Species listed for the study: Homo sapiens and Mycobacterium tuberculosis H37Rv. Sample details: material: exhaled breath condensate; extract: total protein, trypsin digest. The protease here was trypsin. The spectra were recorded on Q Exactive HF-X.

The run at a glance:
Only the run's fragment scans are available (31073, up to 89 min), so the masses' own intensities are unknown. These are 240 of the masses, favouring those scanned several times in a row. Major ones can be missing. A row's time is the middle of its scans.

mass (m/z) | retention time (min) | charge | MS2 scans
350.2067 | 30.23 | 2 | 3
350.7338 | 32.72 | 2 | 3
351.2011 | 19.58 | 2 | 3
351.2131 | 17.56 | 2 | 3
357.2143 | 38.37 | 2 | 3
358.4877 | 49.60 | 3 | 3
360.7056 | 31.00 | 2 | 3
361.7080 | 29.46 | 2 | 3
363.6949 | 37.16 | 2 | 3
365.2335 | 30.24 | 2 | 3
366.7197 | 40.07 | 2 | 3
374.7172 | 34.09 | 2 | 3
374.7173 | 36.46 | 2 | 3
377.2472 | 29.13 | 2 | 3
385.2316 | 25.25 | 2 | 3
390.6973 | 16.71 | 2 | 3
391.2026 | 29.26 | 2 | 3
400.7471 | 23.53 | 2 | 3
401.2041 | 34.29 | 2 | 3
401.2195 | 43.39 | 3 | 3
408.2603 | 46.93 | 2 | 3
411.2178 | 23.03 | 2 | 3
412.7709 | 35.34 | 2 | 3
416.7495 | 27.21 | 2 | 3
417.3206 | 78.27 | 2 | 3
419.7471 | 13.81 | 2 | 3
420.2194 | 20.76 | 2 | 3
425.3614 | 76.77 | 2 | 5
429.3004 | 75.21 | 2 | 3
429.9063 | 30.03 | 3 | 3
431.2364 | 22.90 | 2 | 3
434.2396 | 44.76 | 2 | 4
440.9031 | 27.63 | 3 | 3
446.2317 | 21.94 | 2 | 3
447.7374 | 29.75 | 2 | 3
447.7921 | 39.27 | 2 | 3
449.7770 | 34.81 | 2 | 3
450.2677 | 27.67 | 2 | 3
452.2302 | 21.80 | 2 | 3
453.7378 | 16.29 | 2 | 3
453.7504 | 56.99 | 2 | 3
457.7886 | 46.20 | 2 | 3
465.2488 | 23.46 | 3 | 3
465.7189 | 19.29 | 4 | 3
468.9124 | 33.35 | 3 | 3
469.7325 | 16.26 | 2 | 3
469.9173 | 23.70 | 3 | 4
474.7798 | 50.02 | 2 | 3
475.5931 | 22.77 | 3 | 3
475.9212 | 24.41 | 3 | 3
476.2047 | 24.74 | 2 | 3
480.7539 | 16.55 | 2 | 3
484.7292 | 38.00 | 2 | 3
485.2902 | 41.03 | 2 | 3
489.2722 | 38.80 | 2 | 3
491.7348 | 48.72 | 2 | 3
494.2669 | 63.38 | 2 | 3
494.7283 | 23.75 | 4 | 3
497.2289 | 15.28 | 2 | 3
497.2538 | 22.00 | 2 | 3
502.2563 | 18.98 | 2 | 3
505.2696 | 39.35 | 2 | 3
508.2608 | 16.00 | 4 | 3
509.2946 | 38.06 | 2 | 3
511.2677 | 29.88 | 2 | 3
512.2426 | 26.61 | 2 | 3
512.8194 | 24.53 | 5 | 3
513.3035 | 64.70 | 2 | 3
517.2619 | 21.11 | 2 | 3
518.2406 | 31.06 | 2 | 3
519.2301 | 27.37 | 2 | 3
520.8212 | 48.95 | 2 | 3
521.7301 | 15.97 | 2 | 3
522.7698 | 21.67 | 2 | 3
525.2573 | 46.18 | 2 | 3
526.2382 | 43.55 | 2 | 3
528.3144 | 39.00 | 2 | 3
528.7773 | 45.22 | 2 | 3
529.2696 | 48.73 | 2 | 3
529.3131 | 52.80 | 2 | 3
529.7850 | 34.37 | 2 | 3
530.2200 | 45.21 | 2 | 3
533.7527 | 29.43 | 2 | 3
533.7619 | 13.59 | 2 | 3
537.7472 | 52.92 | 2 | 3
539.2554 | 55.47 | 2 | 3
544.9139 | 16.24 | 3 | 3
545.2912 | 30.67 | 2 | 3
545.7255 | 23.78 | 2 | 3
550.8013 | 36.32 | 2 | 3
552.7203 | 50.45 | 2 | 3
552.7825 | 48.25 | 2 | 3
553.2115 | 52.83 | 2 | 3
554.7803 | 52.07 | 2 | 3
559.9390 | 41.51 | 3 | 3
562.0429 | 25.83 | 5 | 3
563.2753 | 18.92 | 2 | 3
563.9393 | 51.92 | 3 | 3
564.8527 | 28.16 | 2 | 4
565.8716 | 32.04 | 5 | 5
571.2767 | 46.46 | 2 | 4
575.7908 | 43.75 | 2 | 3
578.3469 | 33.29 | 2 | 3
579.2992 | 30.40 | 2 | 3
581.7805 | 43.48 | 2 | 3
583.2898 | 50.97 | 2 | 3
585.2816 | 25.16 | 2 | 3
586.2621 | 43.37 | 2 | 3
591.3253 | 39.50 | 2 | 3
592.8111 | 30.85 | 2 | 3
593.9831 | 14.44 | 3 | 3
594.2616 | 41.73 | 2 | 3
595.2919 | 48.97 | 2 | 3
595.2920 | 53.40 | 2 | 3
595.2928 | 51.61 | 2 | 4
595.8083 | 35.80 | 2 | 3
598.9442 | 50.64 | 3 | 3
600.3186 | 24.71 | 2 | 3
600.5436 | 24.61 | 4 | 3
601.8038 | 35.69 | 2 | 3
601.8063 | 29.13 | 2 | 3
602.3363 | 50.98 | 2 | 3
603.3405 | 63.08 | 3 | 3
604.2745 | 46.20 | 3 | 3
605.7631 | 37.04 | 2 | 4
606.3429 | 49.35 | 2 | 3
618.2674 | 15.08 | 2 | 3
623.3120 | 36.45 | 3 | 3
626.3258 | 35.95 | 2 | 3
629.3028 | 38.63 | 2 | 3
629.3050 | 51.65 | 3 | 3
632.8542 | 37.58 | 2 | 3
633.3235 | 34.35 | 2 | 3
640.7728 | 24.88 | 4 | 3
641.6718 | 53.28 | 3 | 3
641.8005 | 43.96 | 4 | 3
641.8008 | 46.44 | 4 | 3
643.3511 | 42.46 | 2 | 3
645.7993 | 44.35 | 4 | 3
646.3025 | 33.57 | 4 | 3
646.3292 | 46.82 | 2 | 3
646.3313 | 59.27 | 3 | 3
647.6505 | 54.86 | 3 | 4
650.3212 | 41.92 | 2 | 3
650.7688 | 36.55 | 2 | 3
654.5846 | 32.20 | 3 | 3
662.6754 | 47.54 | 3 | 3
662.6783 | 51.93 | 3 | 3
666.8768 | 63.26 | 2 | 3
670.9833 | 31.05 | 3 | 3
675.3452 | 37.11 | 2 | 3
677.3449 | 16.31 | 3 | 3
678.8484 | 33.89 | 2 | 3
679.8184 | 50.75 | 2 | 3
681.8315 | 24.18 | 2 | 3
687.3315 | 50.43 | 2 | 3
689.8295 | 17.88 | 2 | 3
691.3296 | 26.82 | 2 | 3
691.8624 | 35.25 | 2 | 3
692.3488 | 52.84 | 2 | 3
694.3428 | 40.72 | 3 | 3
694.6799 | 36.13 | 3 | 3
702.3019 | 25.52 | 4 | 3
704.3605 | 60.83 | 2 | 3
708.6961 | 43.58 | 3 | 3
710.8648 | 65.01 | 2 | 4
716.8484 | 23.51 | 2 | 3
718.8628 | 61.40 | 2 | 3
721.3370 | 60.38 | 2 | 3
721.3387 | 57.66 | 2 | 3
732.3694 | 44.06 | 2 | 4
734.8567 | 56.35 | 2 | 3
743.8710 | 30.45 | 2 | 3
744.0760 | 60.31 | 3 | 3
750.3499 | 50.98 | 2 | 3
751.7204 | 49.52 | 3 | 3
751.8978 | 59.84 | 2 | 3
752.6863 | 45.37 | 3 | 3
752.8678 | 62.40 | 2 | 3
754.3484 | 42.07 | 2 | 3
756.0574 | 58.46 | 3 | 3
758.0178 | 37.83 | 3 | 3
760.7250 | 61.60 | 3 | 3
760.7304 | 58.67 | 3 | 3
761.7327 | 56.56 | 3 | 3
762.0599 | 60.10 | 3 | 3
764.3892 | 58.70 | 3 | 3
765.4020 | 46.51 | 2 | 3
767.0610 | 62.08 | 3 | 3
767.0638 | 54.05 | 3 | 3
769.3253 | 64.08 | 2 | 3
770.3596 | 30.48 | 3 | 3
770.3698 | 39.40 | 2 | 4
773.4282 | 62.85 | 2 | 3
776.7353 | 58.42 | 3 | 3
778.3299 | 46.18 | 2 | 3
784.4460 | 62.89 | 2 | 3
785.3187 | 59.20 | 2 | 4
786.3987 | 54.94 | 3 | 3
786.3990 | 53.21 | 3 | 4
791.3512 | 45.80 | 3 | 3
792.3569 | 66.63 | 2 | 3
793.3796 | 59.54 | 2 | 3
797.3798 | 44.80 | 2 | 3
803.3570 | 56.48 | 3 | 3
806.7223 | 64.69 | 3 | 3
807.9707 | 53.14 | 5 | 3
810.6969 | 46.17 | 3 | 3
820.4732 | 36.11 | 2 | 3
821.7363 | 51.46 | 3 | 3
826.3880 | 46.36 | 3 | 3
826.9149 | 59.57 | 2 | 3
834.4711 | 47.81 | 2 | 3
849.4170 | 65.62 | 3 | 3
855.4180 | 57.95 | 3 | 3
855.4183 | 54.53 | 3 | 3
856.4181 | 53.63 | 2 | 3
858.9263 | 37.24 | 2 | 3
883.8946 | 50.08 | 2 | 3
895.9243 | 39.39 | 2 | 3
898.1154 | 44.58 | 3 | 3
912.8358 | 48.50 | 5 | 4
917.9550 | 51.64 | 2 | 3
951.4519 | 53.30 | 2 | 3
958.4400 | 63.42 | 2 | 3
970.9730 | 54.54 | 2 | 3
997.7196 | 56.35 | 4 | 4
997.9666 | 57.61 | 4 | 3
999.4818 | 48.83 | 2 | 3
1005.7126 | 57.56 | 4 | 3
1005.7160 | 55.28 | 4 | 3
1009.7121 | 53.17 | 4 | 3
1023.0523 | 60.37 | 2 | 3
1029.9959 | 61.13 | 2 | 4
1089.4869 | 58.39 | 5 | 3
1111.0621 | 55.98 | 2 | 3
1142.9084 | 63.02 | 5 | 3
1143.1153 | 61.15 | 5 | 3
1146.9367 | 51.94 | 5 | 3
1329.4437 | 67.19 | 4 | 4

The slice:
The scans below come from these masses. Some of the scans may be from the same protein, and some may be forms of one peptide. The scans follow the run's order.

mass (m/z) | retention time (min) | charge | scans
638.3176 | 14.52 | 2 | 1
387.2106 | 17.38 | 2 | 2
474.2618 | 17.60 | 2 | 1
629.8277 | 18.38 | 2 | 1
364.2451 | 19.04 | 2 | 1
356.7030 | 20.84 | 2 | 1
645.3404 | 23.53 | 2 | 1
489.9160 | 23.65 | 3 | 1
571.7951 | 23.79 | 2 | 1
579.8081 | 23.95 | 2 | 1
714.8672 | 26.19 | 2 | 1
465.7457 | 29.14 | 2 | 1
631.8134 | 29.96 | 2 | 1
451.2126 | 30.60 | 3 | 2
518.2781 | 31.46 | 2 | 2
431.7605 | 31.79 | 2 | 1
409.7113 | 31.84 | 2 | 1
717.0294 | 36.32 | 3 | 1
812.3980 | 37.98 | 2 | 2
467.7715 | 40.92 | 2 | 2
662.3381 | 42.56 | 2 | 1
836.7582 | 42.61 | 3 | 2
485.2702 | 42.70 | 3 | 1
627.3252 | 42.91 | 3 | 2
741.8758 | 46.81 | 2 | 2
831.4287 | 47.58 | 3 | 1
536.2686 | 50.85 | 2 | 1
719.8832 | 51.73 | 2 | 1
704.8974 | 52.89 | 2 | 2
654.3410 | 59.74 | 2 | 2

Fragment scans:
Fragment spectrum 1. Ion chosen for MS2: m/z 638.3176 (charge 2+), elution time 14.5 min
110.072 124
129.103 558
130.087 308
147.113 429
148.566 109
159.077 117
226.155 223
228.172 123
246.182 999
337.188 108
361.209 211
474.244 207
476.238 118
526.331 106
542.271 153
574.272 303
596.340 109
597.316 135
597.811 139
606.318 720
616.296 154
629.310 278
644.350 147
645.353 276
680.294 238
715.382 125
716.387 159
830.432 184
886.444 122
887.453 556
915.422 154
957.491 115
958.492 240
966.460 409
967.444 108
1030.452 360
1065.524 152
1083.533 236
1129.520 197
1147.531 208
Explained peaks: 147.113 (y1 +K), 246.182 (y2 +V), 361.209 (y3 +D), 476.238 (y4 +N(deam)), 680.294 (y6 +GM(ox)), 1147.531 (y10), 574.272 (y10 2+), 226.155 (b2 +KP), 596.340 (b5 +EQL), 915.422 (b8 +GM(ox)N(deam)), 1030.452 (b9 +D), 1129.520 (b10 +V), 129.103 (y1-H2O), 130.087 (y1-NH3), 228.172 (y2-H2O), 616.296 (y6-CH4SO), 1083.533 (y10-CH4SO), 542.271 (y10-CH4SO 2+), 337.188 (b3-H2O), 966.460 (b9-CH4SO), 1065.524 (b10-CH4SO), 606.318 (precursor-CH4SO 2+), 629.310 (precursor-H2O 2+)
Rank 1: KPEQLGM(ox)N(deam)DVK
Certainty: 99%

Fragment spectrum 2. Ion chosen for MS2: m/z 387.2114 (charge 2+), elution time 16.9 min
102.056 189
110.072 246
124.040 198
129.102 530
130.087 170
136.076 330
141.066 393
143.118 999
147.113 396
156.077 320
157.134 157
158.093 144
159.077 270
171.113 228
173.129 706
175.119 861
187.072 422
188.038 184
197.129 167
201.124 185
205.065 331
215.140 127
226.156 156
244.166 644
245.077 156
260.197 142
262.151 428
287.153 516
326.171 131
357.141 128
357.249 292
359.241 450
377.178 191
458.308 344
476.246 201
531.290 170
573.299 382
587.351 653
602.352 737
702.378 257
Explained peaks: 175.119 (y1 +R), 359.241 (y3 +LA), 458.308 (y4 +V), 587.351 (y5 +E), 702.378 (y6 +D), 187.072 (b2 +AD), 158.093 (y1-NH3), 159.077 (a2), 102.056 (immonium E)
Rank 1: ADEVLAR
Certainty: 99%

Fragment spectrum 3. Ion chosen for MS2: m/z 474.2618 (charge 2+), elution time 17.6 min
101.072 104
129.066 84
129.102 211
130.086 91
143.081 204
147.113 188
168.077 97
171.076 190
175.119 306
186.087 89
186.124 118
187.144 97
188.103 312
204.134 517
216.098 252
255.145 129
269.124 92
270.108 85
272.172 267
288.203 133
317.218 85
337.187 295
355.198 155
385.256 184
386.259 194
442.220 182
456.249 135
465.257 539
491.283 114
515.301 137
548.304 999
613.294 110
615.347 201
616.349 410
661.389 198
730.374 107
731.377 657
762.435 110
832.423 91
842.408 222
Explained peaks: 147.113 (y1 +K), 204.134 (y2 +G), 317.218 (y3 +I), 491.283 (y5 +SS), 548.304 (y6 +G), 661.389 (y7 +I), 762.435 (y8 +T), 186.087 (b2 +QG), 129.102 (y1-H2O), 130.086 (y1-NH3), 186.124 (y2-H2O), 168.077 (b2-H2O), 269.124 (b3-H2O), 270.108 (b3-NH3), 613.294 (b7-H2O), 101.072 (a1), 465.257 (precursor-H2O 2+)
Rank 1: QGTIGSSIGK
Certainty: 99%

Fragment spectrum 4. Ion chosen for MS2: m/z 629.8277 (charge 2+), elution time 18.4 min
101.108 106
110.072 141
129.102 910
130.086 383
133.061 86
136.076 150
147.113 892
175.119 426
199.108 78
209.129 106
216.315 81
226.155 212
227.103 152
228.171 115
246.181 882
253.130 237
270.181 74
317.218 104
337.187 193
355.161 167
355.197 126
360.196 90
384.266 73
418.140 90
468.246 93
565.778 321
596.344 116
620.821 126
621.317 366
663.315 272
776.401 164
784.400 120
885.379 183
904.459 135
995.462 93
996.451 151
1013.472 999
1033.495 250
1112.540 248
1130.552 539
Compared with scan 1, the neutral mass is about 16.98 Da lighter. Recurring here: scan 1's b2, b5, y1 and y2. Shifted by that mass, divided by the ion's charge: that scan's b9 to 1013.472, b10 to 1112.540, y6 to 663.315, y10 to 1130.552, y10 2+ to 565.778.
Explained peaks: 147.113 (y1 +K), 246.181 (y2 +V), 663.315 (y6), 776.401 (y7 +L), 904.459 (y8 +Q), 1033.495 (y9 +E), 1130.552 (y10 +P), 565.778 (y10 2+), 226.155 (b2 +KP), 355.197 (b3 +E), 596.344 (b5 +QL), 784.400 (b7 +GM), 1013.472 (b9 +ND), 1112.540 (b10 +V), 129.102 (y1-H2O), 130.086 (y1-NH3), 228.171 (y2-H2O), 209.129 (b2-NH3), 337.187 (b3-H2O), 995.462 (b9-H2O), 996.451 (b9-NH3), 101.108 (a1), 620.821 (precursor-H2O 2+), 621.317 (precursor-NH3 2+), 199.108 (int(PE-CO)), 227.103 (int(PE)), 355.161 (int(PEQ)), 418.140 (int(GMND)), 468.246 (int(PEQL))
Rank 1: KPEQLGMNDVK
Certainty: 99%

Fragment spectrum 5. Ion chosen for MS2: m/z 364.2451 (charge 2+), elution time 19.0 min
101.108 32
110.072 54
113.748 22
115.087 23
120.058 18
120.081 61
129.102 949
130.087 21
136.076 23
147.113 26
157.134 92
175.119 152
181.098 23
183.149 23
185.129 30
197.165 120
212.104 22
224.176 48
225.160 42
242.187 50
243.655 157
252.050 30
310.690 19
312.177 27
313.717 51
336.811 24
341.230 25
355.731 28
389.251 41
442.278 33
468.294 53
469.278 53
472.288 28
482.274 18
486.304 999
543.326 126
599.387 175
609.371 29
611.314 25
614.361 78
Explained peaks: 147.113 (y1 +K), 389.251 (y4 +GGK), 486.304 (y5 +P), 243.655 (y5 2+), 599.387 (y6 +I), 242.187 (b2 +KI), 129.102 (y1-H2O), 130.087 (y1-NH3), 469.278 (y5-NH3), 224.176 (b2-H2O), 225.160 (b2-NH3), 101.108 (a1), 355.731 (precursor-NH3 2+), 212.104 (int(PGG))
Rank 1: KIPGGKK
Certainty: 98%

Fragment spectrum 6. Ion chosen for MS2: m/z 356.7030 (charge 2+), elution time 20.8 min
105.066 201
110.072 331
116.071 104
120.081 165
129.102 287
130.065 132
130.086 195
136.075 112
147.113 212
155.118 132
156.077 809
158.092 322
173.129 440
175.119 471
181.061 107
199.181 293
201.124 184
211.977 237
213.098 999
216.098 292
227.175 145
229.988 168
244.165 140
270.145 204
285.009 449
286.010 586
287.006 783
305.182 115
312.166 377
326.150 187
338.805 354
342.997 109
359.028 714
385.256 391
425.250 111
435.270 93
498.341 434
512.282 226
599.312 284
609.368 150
Explained peaks: 156.077 (y1 +H), 213.098 (y2 +G), 312.166 (y3 +V), 425.250 (y4 +L), 512.282 (y5 +S), 599.312 (y6 +S), 201.124 (b2 +LS), 270.145 (b3-H2O), 173.129 (a2), 110.072 (immonium H)
Rank 1: LSSLVGH
Certainty: 99%

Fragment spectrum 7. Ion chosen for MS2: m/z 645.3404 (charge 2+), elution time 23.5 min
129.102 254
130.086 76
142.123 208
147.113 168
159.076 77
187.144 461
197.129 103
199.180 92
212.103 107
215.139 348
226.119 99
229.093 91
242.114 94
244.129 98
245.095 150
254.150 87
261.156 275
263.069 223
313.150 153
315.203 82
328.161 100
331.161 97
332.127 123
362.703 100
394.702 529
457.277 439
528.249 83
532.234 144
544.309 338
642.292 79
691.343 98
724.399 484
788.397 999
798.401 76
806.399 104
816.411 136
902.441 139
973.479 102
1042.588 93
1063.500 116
Explained peaks: 806.399 (y7), 1063.500 (y10 +DAA), 788.397 (y7-H2O), 394.702 (y7-H2O 2+), 199.180 (a2), 226.119 (int(AAT-H2O)), 244.129 (int(AAT))
Rank 1: LLDAATATTEQR
Certainty: 60%
Another precursor seems to contribute: ITGTATGVDM(ox)ANPM(ox)SPVNK, charge 3, m/z 645.98; its peaks: 147.113 (y1), 215.139 (b2), 261.156 (y2), 457.277 (y4), 544.309 (y5), 691.343 (y6), 816.411 (b9), 902.441 (y8), 973.479 (y9)

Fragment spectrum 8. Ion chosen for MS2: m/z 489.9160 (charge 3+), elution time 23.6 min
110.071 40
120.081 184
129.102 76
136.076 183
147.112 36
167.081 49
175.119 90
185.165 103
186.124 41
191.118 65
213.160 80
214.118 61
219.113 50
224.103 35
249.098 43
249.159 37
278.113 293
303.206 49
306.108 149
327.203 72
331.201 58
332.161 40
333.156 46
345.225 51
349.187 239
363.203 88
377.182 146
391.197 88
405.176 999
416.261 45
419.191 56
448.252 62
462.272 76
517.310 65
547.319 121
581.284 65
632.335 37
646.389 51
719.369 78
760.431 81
Explained peaks: 175.119 (y1 +R), 345.225 (y3 +GL), 416.261 (y4 +A), 517.310 (y5 +T), 632.335 (y6 +D), 719.369 (y7 +S), 581.284 (b5), 249.098 (b2-NH3), 110.071 (immonium H), 120.081 (immonium F)
Rank 1: QHPFAPASDTAGLR
Certainty: 99%

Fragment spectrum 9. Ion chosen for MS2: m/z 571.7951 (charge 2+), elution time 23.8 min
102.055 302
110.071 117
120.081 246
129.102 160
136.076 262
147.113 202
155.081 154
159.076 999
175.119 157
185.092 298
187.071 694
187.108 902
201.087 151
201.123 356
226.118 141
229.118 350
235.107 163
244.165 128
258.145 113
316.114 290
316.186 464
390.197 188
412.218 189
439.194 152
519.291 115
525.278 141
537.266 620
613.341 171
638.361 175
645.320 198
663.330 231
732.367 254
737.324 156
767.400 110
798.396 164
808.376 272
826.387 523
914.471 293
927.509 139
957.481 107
Explained peaks: 147.113 (y1 +K), 244.165 (y2 +P), 525.278 (y5 +GHS), 638.361 (y6 +I), 767.400 (y7 +E), 914.471 (y8 +F), 229.118 (b2 +VE), 129.102 (y1-H2O), 201.123 (a2), 102.055 (immonium E), 110.071 (immonium H), 120.081 (immonium F)
Rank 1: VEFEIGHSPK
Certainty: 99%
Another precursor seems to contribute: THEAPPVPGAPA, charge 2, m/z 572.29; its peaks: 187.108 (y2), 258.145 (y3), 412.218 (y5), 439.194 (b4), 732.367 (b7), 957.481 (b10)

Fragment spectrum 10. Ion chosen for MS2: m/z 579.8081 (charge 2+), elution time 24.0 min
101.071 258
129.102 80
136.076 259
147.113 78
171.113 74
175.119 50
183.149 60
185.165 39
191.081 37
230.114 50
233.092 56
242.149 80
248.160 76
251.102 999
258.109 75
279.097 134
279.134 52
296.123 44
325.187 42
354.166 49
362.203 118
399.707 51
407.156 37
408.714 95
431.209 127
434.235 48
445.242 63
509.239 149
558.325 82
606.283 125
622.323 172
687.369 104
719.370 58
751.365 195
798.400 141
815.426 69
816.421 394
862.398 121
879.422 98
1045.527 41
Explained peaks: 175.119 (y1 +R), 434.235 (y4 +ATS), 606.283 (y6 +GD), 719.370 (y7 +I), 816.421 (y8 +P), 408.714 (y8 2+), 1045.527 (y11 +GAT), 171.113 (b2 +LG), 242.149 (b3 +A), 399.707 (y8-H2O 2+), 325.187 (b4-H2O), 230.114 (int(GAT))
Rank 1: LGATPIGDATSR
Certainty: 99%

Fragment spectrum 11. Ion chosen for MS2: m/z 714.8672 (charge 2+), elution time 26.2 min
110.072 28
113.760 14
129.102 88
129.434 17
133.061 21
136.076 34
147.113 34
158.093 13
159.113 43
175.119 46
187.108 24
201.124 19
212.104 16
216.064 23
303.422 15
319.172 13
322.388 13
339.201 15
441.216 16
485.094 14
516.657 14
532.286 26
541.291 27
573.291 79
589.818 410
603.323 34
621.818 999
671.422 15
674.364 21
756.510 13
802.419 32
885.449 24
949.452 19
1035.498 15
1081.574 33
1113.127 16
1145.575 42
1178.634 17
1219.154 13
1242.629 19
Explained peaks: 175.119 (y1 +R), 319.172 (y3 +SG), 532.286 (y6 +AAA), 603.323 (y7 +A), 674.364 (y8 +A), 802.419 (y9 +Q), 949.452 (y10 +M(ox)), 1145.575 (y12 +PV), 573.291 (y12 2+), 1242.629 (y13 +P), 621.818 (y13 2+), 187.108 (b2 +SV), 158.093 (y1-NH3), 1081.574 (y12-CH4SO), 541.291 (y12-CH4SO 2+), 1178.634 (y13-CH4SO), 589.818 (y13-CH4SO 2+), 159.113 (a2), 441.216 (int(PPVM(ox)))
Rank 1: SVPPVM(ox)QAAAAASGR
Certainty: 99%

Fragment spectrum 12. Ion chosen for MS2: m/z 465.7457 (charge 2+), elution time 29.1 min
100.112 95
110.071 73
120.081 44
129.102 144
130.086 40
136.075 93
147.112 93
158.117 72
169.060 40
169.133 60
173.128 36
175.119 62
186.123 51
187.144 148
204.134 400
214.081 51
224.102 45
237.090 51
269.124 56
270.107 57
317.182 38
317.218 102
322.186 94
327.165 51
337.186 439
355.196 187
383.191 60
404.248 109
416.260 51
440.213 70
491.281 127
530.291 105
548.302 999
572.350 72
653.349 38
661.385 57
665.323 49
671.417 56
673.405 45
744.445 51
Compared with scan 3, this peptide measures about 17.03 Da lighter. The peaks in common include scan 3's y1, y2, y3, y5, y6 and y7. Moved by the same mass: scan 3's b2 to 169.060.
Explained peaks: 147.112 (y1 +K), 204.134 (y2 +G), 317.218 (y3 +I), 404.248 (y4 +S), 491.281 (y5 +S), 548.302 (y6 +G), 661.385 (y7 +I), 169.060 (b2 +(pyro)-QG), 270.107 (b3 +T), 383.191 (b4 +I), 440.213 (b5 +G), 129.102 (y1-H2O), 130.086 (y1-NH3), 186.123 (y2-H2O), 530.291 (y6-H2O), 355.196 (a4)
Rank 1: (pyro)-QGTIGSSIGK
Certainty: 90%

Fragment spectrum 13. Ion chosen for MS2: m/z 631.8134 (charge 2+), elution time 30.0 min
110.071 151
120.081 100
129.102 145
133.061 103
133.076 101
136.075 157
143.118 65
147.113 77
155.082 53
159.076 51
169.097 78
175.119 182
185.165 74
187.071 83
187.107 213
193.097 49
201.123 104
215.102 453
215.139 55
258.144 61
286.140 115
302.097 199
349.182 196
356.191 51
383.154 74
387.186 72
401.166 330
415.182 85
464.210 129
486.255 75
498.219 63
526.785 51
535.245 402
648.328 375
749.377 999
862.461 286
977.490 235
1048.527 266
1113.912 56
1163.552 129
Explained peaks: 175.119 (y1 +R), 349.182 (y3 +SS), 464.210 (y4 +D), 535.245 (y5 +A), 648.328 (y6 +I), 749.377 (y7 +T), 862.461 (y8 +I), 977.490 (y9 +D), 1048.527 (y10 +A), 1163.552 (y11 +D), 215.102 (b2 +VD), 286.140 (b3 +A), 401.166 (b4 +D), 383.154 (b4-H2O), 187.107 (a2), 258.144 (a3), 159.076 (int(DA-CO)), 187.071 (int(DA)), 215.139 (int(IT)), 302.097 (int(DAD)), 387.186 (int(IADS)), 415.182 (int(DADI))
Rank 1: VDADITIADSSR
Certainty: 99%

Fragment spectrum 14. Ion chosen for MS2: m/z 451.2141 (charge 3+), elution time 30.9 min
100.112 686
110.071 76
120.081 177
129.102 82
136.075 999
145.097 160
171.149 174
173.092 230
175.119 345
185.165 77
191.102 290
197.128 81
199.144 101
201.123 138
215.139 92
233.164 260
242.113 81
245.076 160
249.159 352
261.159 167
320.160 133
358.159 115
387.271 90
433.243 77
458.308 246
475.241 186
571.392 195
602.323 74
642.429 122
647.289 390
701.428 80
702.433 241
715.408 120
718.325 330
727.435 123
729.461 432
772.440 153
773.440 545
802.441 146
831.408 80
Explained peaks: 175.119 (y1 +R), 475.241 (y3 +YH), 647.289 (y5 +GD), 718.325 (y6 +A), 831.408 (y7 +L), 249.159 (a2), 358.159 (int(LED)), 110.071 (immonium H), 136.075 (immonium Y)
Rank 1: YLEDLAGDYHR
Certainty: 99%
Another precursor seems to contribute: ATSALAVIR, charge 2, m/z 451.28; its peaks: 173.092 (b2), 387.271 (y3), 458.308 (y4), 571.392 (y5), 642.429 (y6), 727.435 (b8), 729.461 (y7)

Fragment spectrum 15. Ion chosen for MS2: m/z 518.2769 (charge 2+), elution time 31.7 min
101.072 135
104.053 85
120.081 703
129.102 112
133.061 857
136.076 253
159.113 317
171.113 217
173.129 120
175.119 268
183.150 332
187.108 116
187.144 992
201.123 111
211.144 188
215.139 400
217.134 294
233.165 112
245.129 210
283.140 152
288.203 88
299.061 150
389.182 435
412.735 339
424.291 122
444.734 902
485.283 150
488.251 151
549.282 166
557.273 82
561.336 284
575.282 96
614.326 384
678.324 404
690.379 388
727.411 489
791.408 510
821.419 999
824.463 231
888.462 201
Explained peaks: 175.119 (y1 +R), 561.336 (y5), 690.379 (y6 +E), 821.419 (y7 +M), 215.139 (b2 +TL), 187.144 (a2), 104.053 (immonium M)
Rank 1: TLMETTLAR
Certainty: 99%

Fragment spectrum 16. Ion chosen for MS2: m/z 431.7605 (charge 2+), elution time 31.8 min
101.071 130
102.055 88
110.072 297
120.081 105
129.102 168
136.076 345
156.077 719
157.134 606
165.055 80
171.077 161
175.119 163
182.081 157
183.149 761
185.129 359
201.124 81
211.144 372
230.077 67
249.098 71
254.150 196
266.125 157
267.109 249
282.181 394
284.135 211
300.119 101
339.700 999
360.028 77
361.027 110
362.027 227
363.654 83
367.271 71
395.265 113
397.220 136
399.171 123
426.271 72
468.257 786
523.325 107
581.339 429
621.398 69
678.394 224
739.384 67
Explained peaks: 156.077 (y1 +H), 284.135 (y2 +Q), 397.220 (y3 +I), 468.257 (y4 +A), 581.339 (y5 +L), 678.394 (y6 +P), 339.700 (y6 2+), 185.129 (b2 +LA), 282.181 (b3 +P), 395.265 (b4 +L), 266.125 (y2-H2O), 267.109 (y2-NH3), 157.134 (a2), 367.271 (a4), 183.149 (int(PL-CO)), 211.144 (int(PL)), 426.271 (int(LAIQ)), 523.325 (int(PLAIQ)), 101.071 (immonium Q), 110.072 (immonium H)
Rank 1: LAPLAIQH
Certainty: 99%

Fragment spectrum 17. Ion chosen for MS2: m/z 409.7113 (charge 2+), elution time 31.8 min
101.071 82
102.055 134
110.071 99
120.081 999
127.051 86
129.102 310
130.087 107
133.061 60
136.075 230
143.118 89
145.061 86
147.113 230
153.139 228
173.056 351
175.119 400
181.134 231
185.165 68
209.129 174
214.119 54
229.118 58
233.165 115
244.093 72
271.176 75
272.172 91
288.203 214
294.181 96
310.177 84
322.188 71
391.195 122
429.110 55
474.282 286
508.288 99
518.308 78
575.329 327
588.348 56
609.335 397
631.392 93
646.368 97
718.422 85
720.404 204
Explained peaks: 175.119 (y1 +R), 288.203 (y2 +L), 474.282 (y3 +W), 575.329 (y4 +T), 646.368 (y5 +A), 173.056 (b2 +DG), 244.093 (b3 +A), 271.176 (y2-NH3), 145.061 (a2)
Rank 1: DGATWLR
Certainty: 99%

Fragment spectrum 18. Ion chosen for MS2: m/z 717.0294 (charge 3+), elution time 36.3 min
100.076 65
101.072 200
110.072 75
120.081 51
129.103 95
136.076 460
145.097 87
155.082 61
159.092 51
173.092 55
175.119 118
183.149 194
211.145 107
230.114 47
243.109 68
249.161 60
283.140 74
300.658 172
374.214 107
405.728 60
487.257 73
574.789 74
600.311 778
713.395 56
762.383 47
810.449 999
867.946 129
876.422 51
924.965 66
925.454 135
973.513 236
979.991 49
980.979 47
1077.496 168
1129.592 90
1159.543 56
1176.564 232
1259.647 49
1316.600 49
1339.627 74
Explained peaks: 175.119 (y1 +R), 374.214 (y3 +AQ), 600.311 (y5 +PE), 300.658 (y5 2+), 713.395 (y6 +L), 810.449 (y7 +P), 405.728 (y7 2+), 973.513 (y8 +Y), 487.257 (y8 2+), 1129.592 (y10 +GV), 867.946 (y15 2+), 924.965 (y16 2+ +N), 173.092 (b2 +AT), 1077.496 (b10), 1176.564 (b11 +V), 1339.627 (b12 +Y), 979.991 (y17-H2O 2+), 155.082 (b2-H2O), 283.140 (b3-H2O), 1159.543 (b11-NH3), 145.097 (a2), 183.149 (int(PI-CO)), 211.145 (int(PI)), 230.114 (int(TQ)), 243.109 (int(QN)), 101.072 (immonium Q), 110.072 (immonium H), 136.076 (immonium Y)
Rank 1: ATQNPIEHEGVYPLPEAQR
Certainty: 99%

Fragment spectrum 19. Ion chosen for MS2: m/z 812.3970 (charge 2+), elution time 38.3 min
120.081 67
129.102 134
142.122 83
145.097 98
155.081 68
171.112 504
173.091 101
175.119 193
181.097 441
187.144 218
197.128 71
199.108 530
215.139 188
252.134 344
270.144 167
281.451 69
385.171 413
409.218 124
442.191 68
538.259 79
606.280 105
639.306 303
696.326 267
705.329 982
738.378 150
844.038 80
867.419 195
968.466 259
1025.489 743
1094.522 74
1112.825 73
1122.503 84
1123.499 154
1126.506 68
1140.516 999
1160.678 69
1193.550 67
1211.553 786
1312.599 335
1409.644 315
Explained peaks: 175.119 (y1 +R), 409.218 (y3 +SF), 538.259 (y4 +E), 639.306 (y5 +T), 738.378 (y6 +V), 867.419 (y7 +E), 968.466 (y8 +T), 1025.489 (y9 +G), 1140.516 (y10 +D), 1211.553 (y11 +A), 606.280 (y11 2+), 1312.599 (y12 +T), 1409.644 (y13 +P), 705.329 (y13 2+), 215.139 (b2 +LT), 1122.503 (y10-H2O), 1193.550 (y11-H2O), 696.326 (y13-H2O 2+), 197.128 (b2-H2O), 187.144 (a2), 145.097 (int(TA-CO)), 155.081 (int(TA-H2O)), 171.112 (int(TP-CO)), 173.091 (int(TA)), 181.097 (int(TP-H2O)), 199.108 (int(TP)), 252.134 (int(PTA-H2O)), 270.144 (int(PTA)), 385.171 (int(PTAD)), 442.191 (int(PTADG)), 120.081 (immonium F)
Rank 1: LTPTADGTEVTESFR
Certainty: 99%

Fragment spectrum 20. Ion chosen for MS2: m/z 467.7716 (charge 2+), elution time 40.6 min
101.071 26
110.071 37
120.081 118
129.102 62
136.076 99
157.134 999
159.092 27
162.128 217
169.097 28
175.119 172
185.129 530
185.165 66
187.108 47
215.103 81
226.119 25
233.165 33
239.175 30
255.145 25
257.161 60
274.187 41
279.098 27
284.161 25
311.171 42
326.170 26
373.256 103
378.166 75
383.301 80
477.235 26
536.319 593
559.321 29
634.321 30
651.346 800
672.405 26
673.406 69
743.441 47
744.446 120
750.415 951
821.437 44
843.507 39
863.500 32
Explained peaks: 175.119 (y1 +R), 274.187 (y2 +V), 373.256 (y3 +V), 536.319 (y4 +Y), 651.346 (y5 +D), 750.415 (y6 +V), 863.500 (y7 +L), 185.129 (b2 +AL), 257.161 (y2-NH3), 634.321 (y5-NH3), 157.134 (a2), 187.108 (int(VD-CO)), 215.103 (int(VD)), 279.098 (int(DY)), 378.166 (int(VDY)), 477.235 (int(VDYV)), 136.076 (immonium Y)
Rank 1: ALVDYVVR
Certainty: 99%

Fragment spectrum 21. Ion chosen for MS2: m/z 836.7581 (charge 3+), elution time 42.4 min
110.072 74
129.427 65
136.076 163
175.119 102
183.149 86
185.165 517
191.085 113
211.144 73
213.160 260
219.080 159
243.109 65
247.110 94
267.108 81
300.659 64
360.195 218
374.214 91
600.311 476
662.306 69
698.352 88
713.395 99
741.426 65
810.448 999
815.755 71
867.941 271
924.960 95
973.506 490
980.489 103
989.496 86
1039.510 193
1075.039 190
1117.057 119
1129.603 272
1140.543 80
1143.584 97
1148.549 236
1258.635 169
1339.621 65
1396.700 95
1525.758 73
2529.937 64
Against scan 18, this peptide measures about 359.19 Da heavier. Recurring here: scan 18's y5, y5 2+, y6, y7, y8, y10, y15 2+ and y16 2+.
Explained peaks: 175.119 (y1 +R), 374.214 (y3 +AQ), 600.311 (y5 +PE), 300.659 (y5 2+), 713.395 (y6 +L), 810.448 (y7 +P), 973.506 (y8 +Y), 1129.603 (y10 +GV), 1258.635 (y11 +E), 698.352 (y12 2+ +H), 867.941 (y15 2+ +PIE), 924.960 (y16 2+ +N), 1039.510 (y18 2+ +TQ), 1075.039 (y19 2+ +A), 1148.549 (y20 2+ +M(ox)), 213.160 (b2 +LV), 360.195 (b3 +M(ox)), 980.489 (y17-NH3 2+), 185.165 (a2), 183.149 (int(PI-CO)), 191.085 (int(M(ox)A-CO)), 211.144 (int(PI)), 219.080 (int(M(ox)A)), 243.109 (int(QN)), 247.110 (int(VM(ox))), 267.108 (int(EH)), 110.072 (immonium H), 136.076 (immonium Y)
Rank 1: LVM(ox)ATQNPIEHEGVYPLPEAQR
Certainty: 99%

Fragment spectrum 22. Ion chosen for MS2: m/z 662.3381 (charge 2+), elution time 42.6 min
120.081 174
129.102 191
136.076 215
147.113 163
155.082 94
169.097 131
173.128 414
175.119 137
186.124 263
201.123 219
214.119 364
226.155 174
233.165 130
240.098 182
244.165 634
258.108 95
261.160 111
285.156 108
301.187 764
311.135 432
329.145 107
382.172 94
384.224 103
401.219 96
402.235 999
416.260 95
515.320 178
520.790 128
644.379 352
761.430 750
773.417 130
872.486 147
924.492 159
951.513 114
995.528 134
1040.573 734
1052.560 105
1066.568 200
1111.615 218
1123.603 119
Explained peaks: 175.119 (y1 +R), 761.430 (y7), 924.492 (y8 +Y), 995.528 (y9 +A), 1066.568 (y10 +A), 258.108 (b2 +EQ), 329.145 (b3 +A), 240.098 (b2-H2O), 311.135 (b3-H2O), 382.172 (b4-H2O), 120.081 (immonium F), 136.076 (immonium Y)
Rank 1: EQAAYPLGTAFR
Certainty: 90%

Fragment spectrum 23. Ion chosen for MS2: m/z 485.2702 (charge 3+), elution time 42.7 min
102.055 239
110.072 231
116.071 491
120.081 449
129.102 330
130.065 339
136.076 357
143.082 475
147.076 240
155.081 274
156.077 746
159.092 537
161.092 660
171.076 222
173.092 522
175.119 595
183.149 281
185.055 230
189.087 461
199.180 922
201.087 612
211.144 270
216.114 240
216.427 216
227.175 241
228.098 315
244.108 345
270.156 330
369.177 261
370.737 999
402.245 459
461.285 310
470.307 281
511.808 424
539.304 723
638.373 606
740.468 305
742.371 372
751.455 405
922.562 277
Explained peaks: 175.119 (y1 +R), 402.245 (y4 +GAV), 539.304 (y5 +H), 270.156 (y5 2+), 638.373 (y6 +V), 751.455 (y7 +I), 461.285 (y9 2+ +GL), 511.808 (y10 2+ +T), 189.087 (b2 +ST), 171.076 (b2-H2O), 228.098 (b3-H2O), 161.092 (a2), 110.072 (immonium H), 159.092 (immonium W)
Rank 1: STGWTGLIVHGAVR
Certainty: 99%

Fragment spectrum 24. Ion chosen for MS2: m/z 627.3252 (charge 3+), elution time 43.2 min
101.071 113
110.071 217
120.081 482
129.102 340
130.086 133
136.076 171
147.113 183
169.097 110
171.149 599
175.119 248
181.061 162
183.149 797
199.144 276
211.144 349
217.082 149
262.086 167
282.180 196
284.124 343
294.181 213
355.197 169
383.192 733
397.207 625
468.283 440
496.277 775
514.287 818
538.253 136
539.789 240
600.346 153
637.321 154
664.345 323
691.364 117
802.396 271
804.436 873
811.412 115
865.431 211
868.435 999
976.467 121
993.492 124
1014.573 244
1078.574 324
Explained peaks: 175.119 (y1 +R), 664.345 (y6), 811.412 (y7 +F), 868.435 (y8 +G), 1078.574 (y10 +PI), 539.789 (y10 2+), 199.144 (b2 +VV), 802.396 (b8), 600.346 (y6-CH4SO), 804.436 (y8-CH4SO), 1014.573 (y10-CH4SO), 397.207 (b4-H2O), 171.149 (a2), 101.071 (immonium Q), 120.081 (immonium F)
Rank 1: VVSETTGQPIGFGM(ox)SVVR
Certainty: 90%
Another precursor seems to contribute: NM(ox)QDLVEDFK, charge 2, m/z 627.79; its peaks: 147.113 (y1), 262.086 (b2), 294.181 (y2), 538.253 (y4), 637.321 (y5), 865.431 (y7), 993.492 (y8)

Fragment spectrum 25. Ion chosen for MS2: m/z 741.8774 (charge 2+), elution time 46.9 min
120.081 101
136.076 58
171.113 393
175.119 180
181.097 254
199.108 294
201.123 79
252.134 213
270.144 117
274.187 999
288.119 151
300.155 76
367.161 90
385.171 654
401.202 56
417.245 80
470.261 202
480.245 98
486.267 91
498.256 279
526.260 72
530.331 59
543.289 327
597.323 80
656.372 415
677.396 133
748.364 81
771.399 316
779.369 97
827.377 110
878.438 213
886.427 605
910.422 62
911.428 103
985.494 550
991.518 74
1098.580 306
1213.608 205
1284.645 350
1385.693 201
Explained peaks: 175.119 (y1 +R), 274.187 (y2 +V), 486.267 (y4 +PD), 543.289 (y5 +G), 656.372 (y6 +I), 771.399 (y7 +D), 886.427 (y8 +D), 985.494 (y9 +V), 1098.580 (y10 +L), 1213.608 (y11 +D), 1284.645 (y12 +A), 1385.693 (y13 +T), 199.108 (b2 +PT), 270.144 (b3 +A), 385.171 (b4 +D), 498.256 (b5 +L), 597.323 (b6 +V), 827.377 (b8 +DD), 526.260 (y5-NH3), 181.097 (b2-H2O), 252.134 (b3-H2O), 367.161 (b4-H2O), 480.245 (b5-H2O), 171.113 (a2), 470.261 (a5), 288.119 (int(TAD)), 300.155 (int(ADL)), 401.202 (int(TADL))
Rank 1: PTADLVDDIGPDVR
Certainty: 99%

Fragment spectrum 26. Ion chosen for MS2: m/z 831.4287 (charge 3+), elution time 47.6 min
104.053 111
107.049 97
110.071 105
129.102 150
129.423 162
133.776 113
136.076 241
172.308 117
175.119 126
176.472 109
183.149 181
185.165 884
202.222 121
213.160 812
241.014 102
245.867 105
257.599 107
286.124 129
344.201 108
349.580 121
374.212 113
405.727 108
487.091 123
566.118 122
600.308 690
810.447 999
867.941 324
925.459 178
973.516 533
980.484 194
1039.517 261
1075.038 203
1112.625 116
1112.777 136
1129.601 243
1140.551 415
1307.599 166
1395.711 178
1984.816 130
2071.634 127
Against scan 21, this peptide measures about 15.99 Da lighter. Recurring here: that scan's y3, y5, y7, y8, y10, y15 2+, y18 2+ and y19 2+. Moved by the same mass, divided by the ion's charge: that scan's b3 to 344.201, y20 2+ to 1140.551.
Explained peaks: 175.119 (y1 +R), 374.212 (y3 +AQ), 600.308 (y5 +PE), 810.447 (y7 +PL), 405.727 (y7 2+), 973.516 (y8 +Y), 1129.601 (y10 +GV), 1395.711 (y12 +HE), 867.941 (y15 2+ +PIE), 1039.517 (y18 2+ +TQN), 1075.038 (y19 2+ +A), 1140.551 (y20 2+ +M), 213.160 (b2 +LV), 344.201 (b3 +M), 980.484 (y17-NH3 2+), 185.165 (a2), 104.053 (immonium M), 110.071 (immonium H), 136.076 (immonium Y)
Rank 1: LVMATQNPIEHEGVYPLPEAQR
Certainty: 99%

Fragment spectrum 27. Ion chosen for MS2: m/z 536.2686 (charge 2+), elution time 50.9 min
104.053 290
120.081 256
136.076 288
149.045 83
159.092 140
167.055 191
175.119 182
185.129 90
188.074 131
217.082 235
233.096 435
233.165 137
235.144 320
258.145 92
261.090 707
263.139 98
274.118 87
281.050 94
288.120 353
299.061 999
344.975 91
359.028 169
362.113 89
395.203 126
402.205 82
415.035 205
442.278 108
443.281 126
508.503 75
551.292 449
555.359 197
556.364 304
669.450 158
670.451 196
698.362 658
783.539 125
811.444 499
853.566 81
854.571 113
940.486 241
Explained peaks: 175.119 (y1 +R), 395.203 (y3 +GY), 551.292 (y5 +GV), 698.362 (y6 +F), 811.444 (y7 +I), 940.486 (y8 +E), 261.090 (b2 +ME), 233.096 (a2), 104.053 (immonium M), 120.081 (immonium F), 136.076 (immonium Y)
Rank 1: MEIFGVGYR
Certainty: 99%

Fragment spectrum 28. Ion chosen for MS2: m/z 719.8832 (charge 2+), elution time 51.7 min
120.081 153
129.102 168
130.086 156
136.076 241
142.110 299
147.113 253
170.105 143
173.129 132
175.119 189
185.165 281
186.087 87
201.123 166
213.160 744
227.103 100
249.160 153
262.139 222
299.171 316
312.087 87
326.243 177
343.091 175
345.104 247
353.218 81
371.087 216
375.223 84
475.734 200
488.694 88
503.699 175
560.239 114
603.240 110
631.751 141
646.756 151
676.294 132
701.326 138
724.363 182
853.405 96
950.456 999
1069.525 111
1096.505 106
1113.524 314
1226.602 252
Explained peaks: 175.119 (y1 +R), 724.363 (y6), 853.405 (y7 +E), 950.456 (y8 +P), 475.734 (y8 2+), 1113.524 (y9 +Y), 1226.602 (y10 +I), 213.160 (b2 +LV), 326.243 (b3 +I), 1096.505 (y9-NH3), 185.165 (a2), 173.129 (int(SL-CO)), 201.123 (int(SL)), 227.103 (int(PE)), 136.076 (immonium Y)
Rank 1: LVIYPEYASLDR
Certainty: 99%

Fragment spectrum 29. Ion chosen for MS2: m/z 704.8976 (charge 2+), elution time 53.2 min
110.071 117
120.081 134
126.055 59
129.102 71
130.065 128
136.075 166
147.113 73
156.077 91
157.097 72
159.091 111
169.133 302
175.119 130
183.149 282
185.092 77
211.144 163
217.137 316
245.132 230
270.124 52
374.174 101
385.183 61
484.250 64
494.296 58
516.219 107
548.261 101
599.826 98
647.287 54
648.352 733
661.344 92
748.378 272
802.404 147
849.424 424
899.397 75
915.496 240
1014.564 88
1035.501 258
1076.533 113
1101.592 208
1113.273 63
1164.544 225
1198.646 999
Explained peaks: 175.119 (y1 +R), 802.404 (y6), 915.496 (y7 +L), 1014.564 (y8 +V), 1101.592 (y9 +S), 1198.646 (y10 +P), 599.826 (y10 2+), 648.352 (y11 2+ +P), 211.144 (b2 +LP), 494.296 (b5 +PSV), 183.149 (a2), 157.097 (int(PS-CO)), 185.092 (int(PS)), 136.075 (immonium Y)
Rank 1: LPPSVLTTVYYR
Certainty: 99%

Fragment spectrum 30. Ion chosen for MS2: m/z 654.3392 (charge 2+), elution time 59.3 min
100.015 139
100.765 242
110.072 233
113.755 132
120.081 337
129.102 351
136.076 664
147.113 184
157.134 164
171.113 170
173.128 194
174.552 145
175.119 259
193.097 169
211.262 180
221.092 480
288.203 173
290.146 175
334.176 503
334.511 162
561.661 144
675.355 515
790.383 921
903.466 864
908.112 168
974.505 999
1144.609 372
Explained peaks: 175.119 (y1 +R), 288.203 (y2 +I), 675.355 (y5 +NWS), 790.383 (y6 +D), 903.466 (y7 +L), 974.505 (y8 +A), 1144.609 (y10 +GL), 221.092 (b2 +YG), 334.176 (b3 +L), 193.097 (a2), 171.113 (int(GL)), 136.076 (immonium Y)
Rank 1: YGLALDNWSIR
Certainty: 99%

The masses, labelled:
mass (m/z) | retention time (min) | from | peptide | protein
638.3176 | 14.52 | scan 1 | KPEQLGM(ox)N(deam)DVK | moxR1
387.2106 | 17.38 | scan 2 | ADEVLAR | gcvP
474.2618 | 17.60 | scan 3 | QGTIGSSIGK | pra
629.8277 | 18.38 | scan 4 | KPEQLGMNDVK | moxR1
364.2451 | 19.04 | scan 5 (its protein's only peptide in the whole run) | KIPGGKK | PIKFYVE (rests on one peptide)
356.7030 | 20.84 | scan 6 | LSSLVGH | echA6
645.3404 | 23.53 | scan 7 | LLDAATATTEQR (uncertain) | Rv2000, if the peptide is right
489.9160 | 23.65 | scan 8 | QHPFAPASDTAGLR | gcvP
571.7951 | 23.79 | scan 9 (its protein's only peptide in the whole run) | VEFEIGHSPK | cspA (rests on one peptide)
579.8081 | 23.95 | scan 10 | LGATPIGDATSR | Probable membrane glycine and proline rich protein (O53445)
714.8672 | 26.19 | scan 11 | SVPPVM(ox)QAAAAASGR | moxR1
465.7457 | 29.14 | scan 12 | (pyro)-QGTIGSSIGK | pra
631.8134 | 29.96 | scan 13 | VDADITIADSSR | Probable membrane glycine and proline rich protein (O53445)
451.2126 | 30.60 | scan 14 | YLEDLAGDYHR | argS
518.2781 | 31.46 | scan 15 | TLMETTLAR | clpP2
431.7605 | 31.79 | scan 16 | LAPLAIQH | echA6
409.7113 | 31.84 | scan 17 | DGATWLR | argS
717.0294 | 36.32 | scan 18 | ATQNPIEHEGVYPLPEAQR | moxR1
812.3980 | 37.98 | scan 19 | LTPTADGTEVTESFR | Coenzyme Q-binding protein COQ10 START domain-containing protein (O07748)
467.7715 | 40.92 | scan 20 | ALVDYVVR | moxR1
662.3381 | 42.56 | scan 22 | EQAAYPLGTAFR | gcvP
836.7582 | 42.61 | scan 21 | LVM(ox)ATQNPIEHEGVYPLPEAQR | moxR1
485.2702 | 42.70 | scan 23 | STGWTGLIVHGAVR | rraA
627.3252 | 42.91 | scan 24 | VVSETTGQPIGFGM(ox)SVVR | pra
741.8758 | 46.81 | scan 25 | PTADLVDDIGPDVR | rraA
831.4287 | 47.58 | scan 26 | LVMATQNPIEHEGVYPLPEAQR | moxR1
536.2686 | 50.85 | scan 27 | MEIFGVGYR | rplF
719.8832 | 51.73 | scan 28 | LVIYPEYASLDR | Rv0048c (or a close relative)
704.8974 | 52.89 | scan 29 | LPPSVLTTVYYR | Coenzyme Q-binding protein COQ10 START domain-containing protein (O07748)
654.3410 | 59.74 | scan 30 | YGLALDNWSIR | echA6

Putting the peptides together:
- Scans 1, 4, 11, 18, 20, 21 and 26: 5 peptides of Chaperone MoxR1 (moxR1, Q79FN7, Mycobacterium tuberculosis). These scans cover residues 177-198, 253-260, 267-277 and 363-377 of its 377 residues.
- Scans 2, 8 and 22: 3 peptides of Probable glycine dehydrogenase (decarboxylating) (gcvP, P9WN53, Mycobacterium tuberculosis). These scans cover residues 396-402, 517-530 and 900-911 of its 941 residues.
- Scans 3, 12 and 24: 2 peptides of Proline-rich antigen homolog (pra, P9WIM7, Mycobacterium tuberculosis). These scans cover residues 168-177 and 184-201 of its 240 residues.
- Scans 6, 16 and 30: 3 peptides of Probable enoyl-CoA hydratase EchA6 (echA6, P9WNP1, Mycobacterium tuberculosis). These scans cover residues 126-136, 138-144 and 187-194 of its 243 residues.
- Scans 10 and 13: 2 peptides of Probable membrane glycine and proline rich protein (Rv1097c, O53445, Mycobacterium tuberculosis). These scans cover residues 235-246 and 267-278 of its 293 residues.
- Scans 14 and 17: 2 peptides of Arginine--tRNA ligase (argS, P9WFW5, Mycobacterium tuberculosis). These scans cover residues 281-287 and 492-502 of its 550 residues.
- Scans 19 and 29: 2 peptides of Coenzyme Q-binding protein COQ10 START domain-containing protein (Rv1883c, O07748, Mycobacterium tuberculosis). These scans cover residues 98-124 of its 153 residues.
- Scans 23 and 25: 2 peptides of Putative 4-hydroxy-4-methyl-2-oxoglutarate aldolase (rraA, P9WGY3, Mycobacterium tuberculosis). These scans cover residues 7-20 and 87-100 of its 157 residues.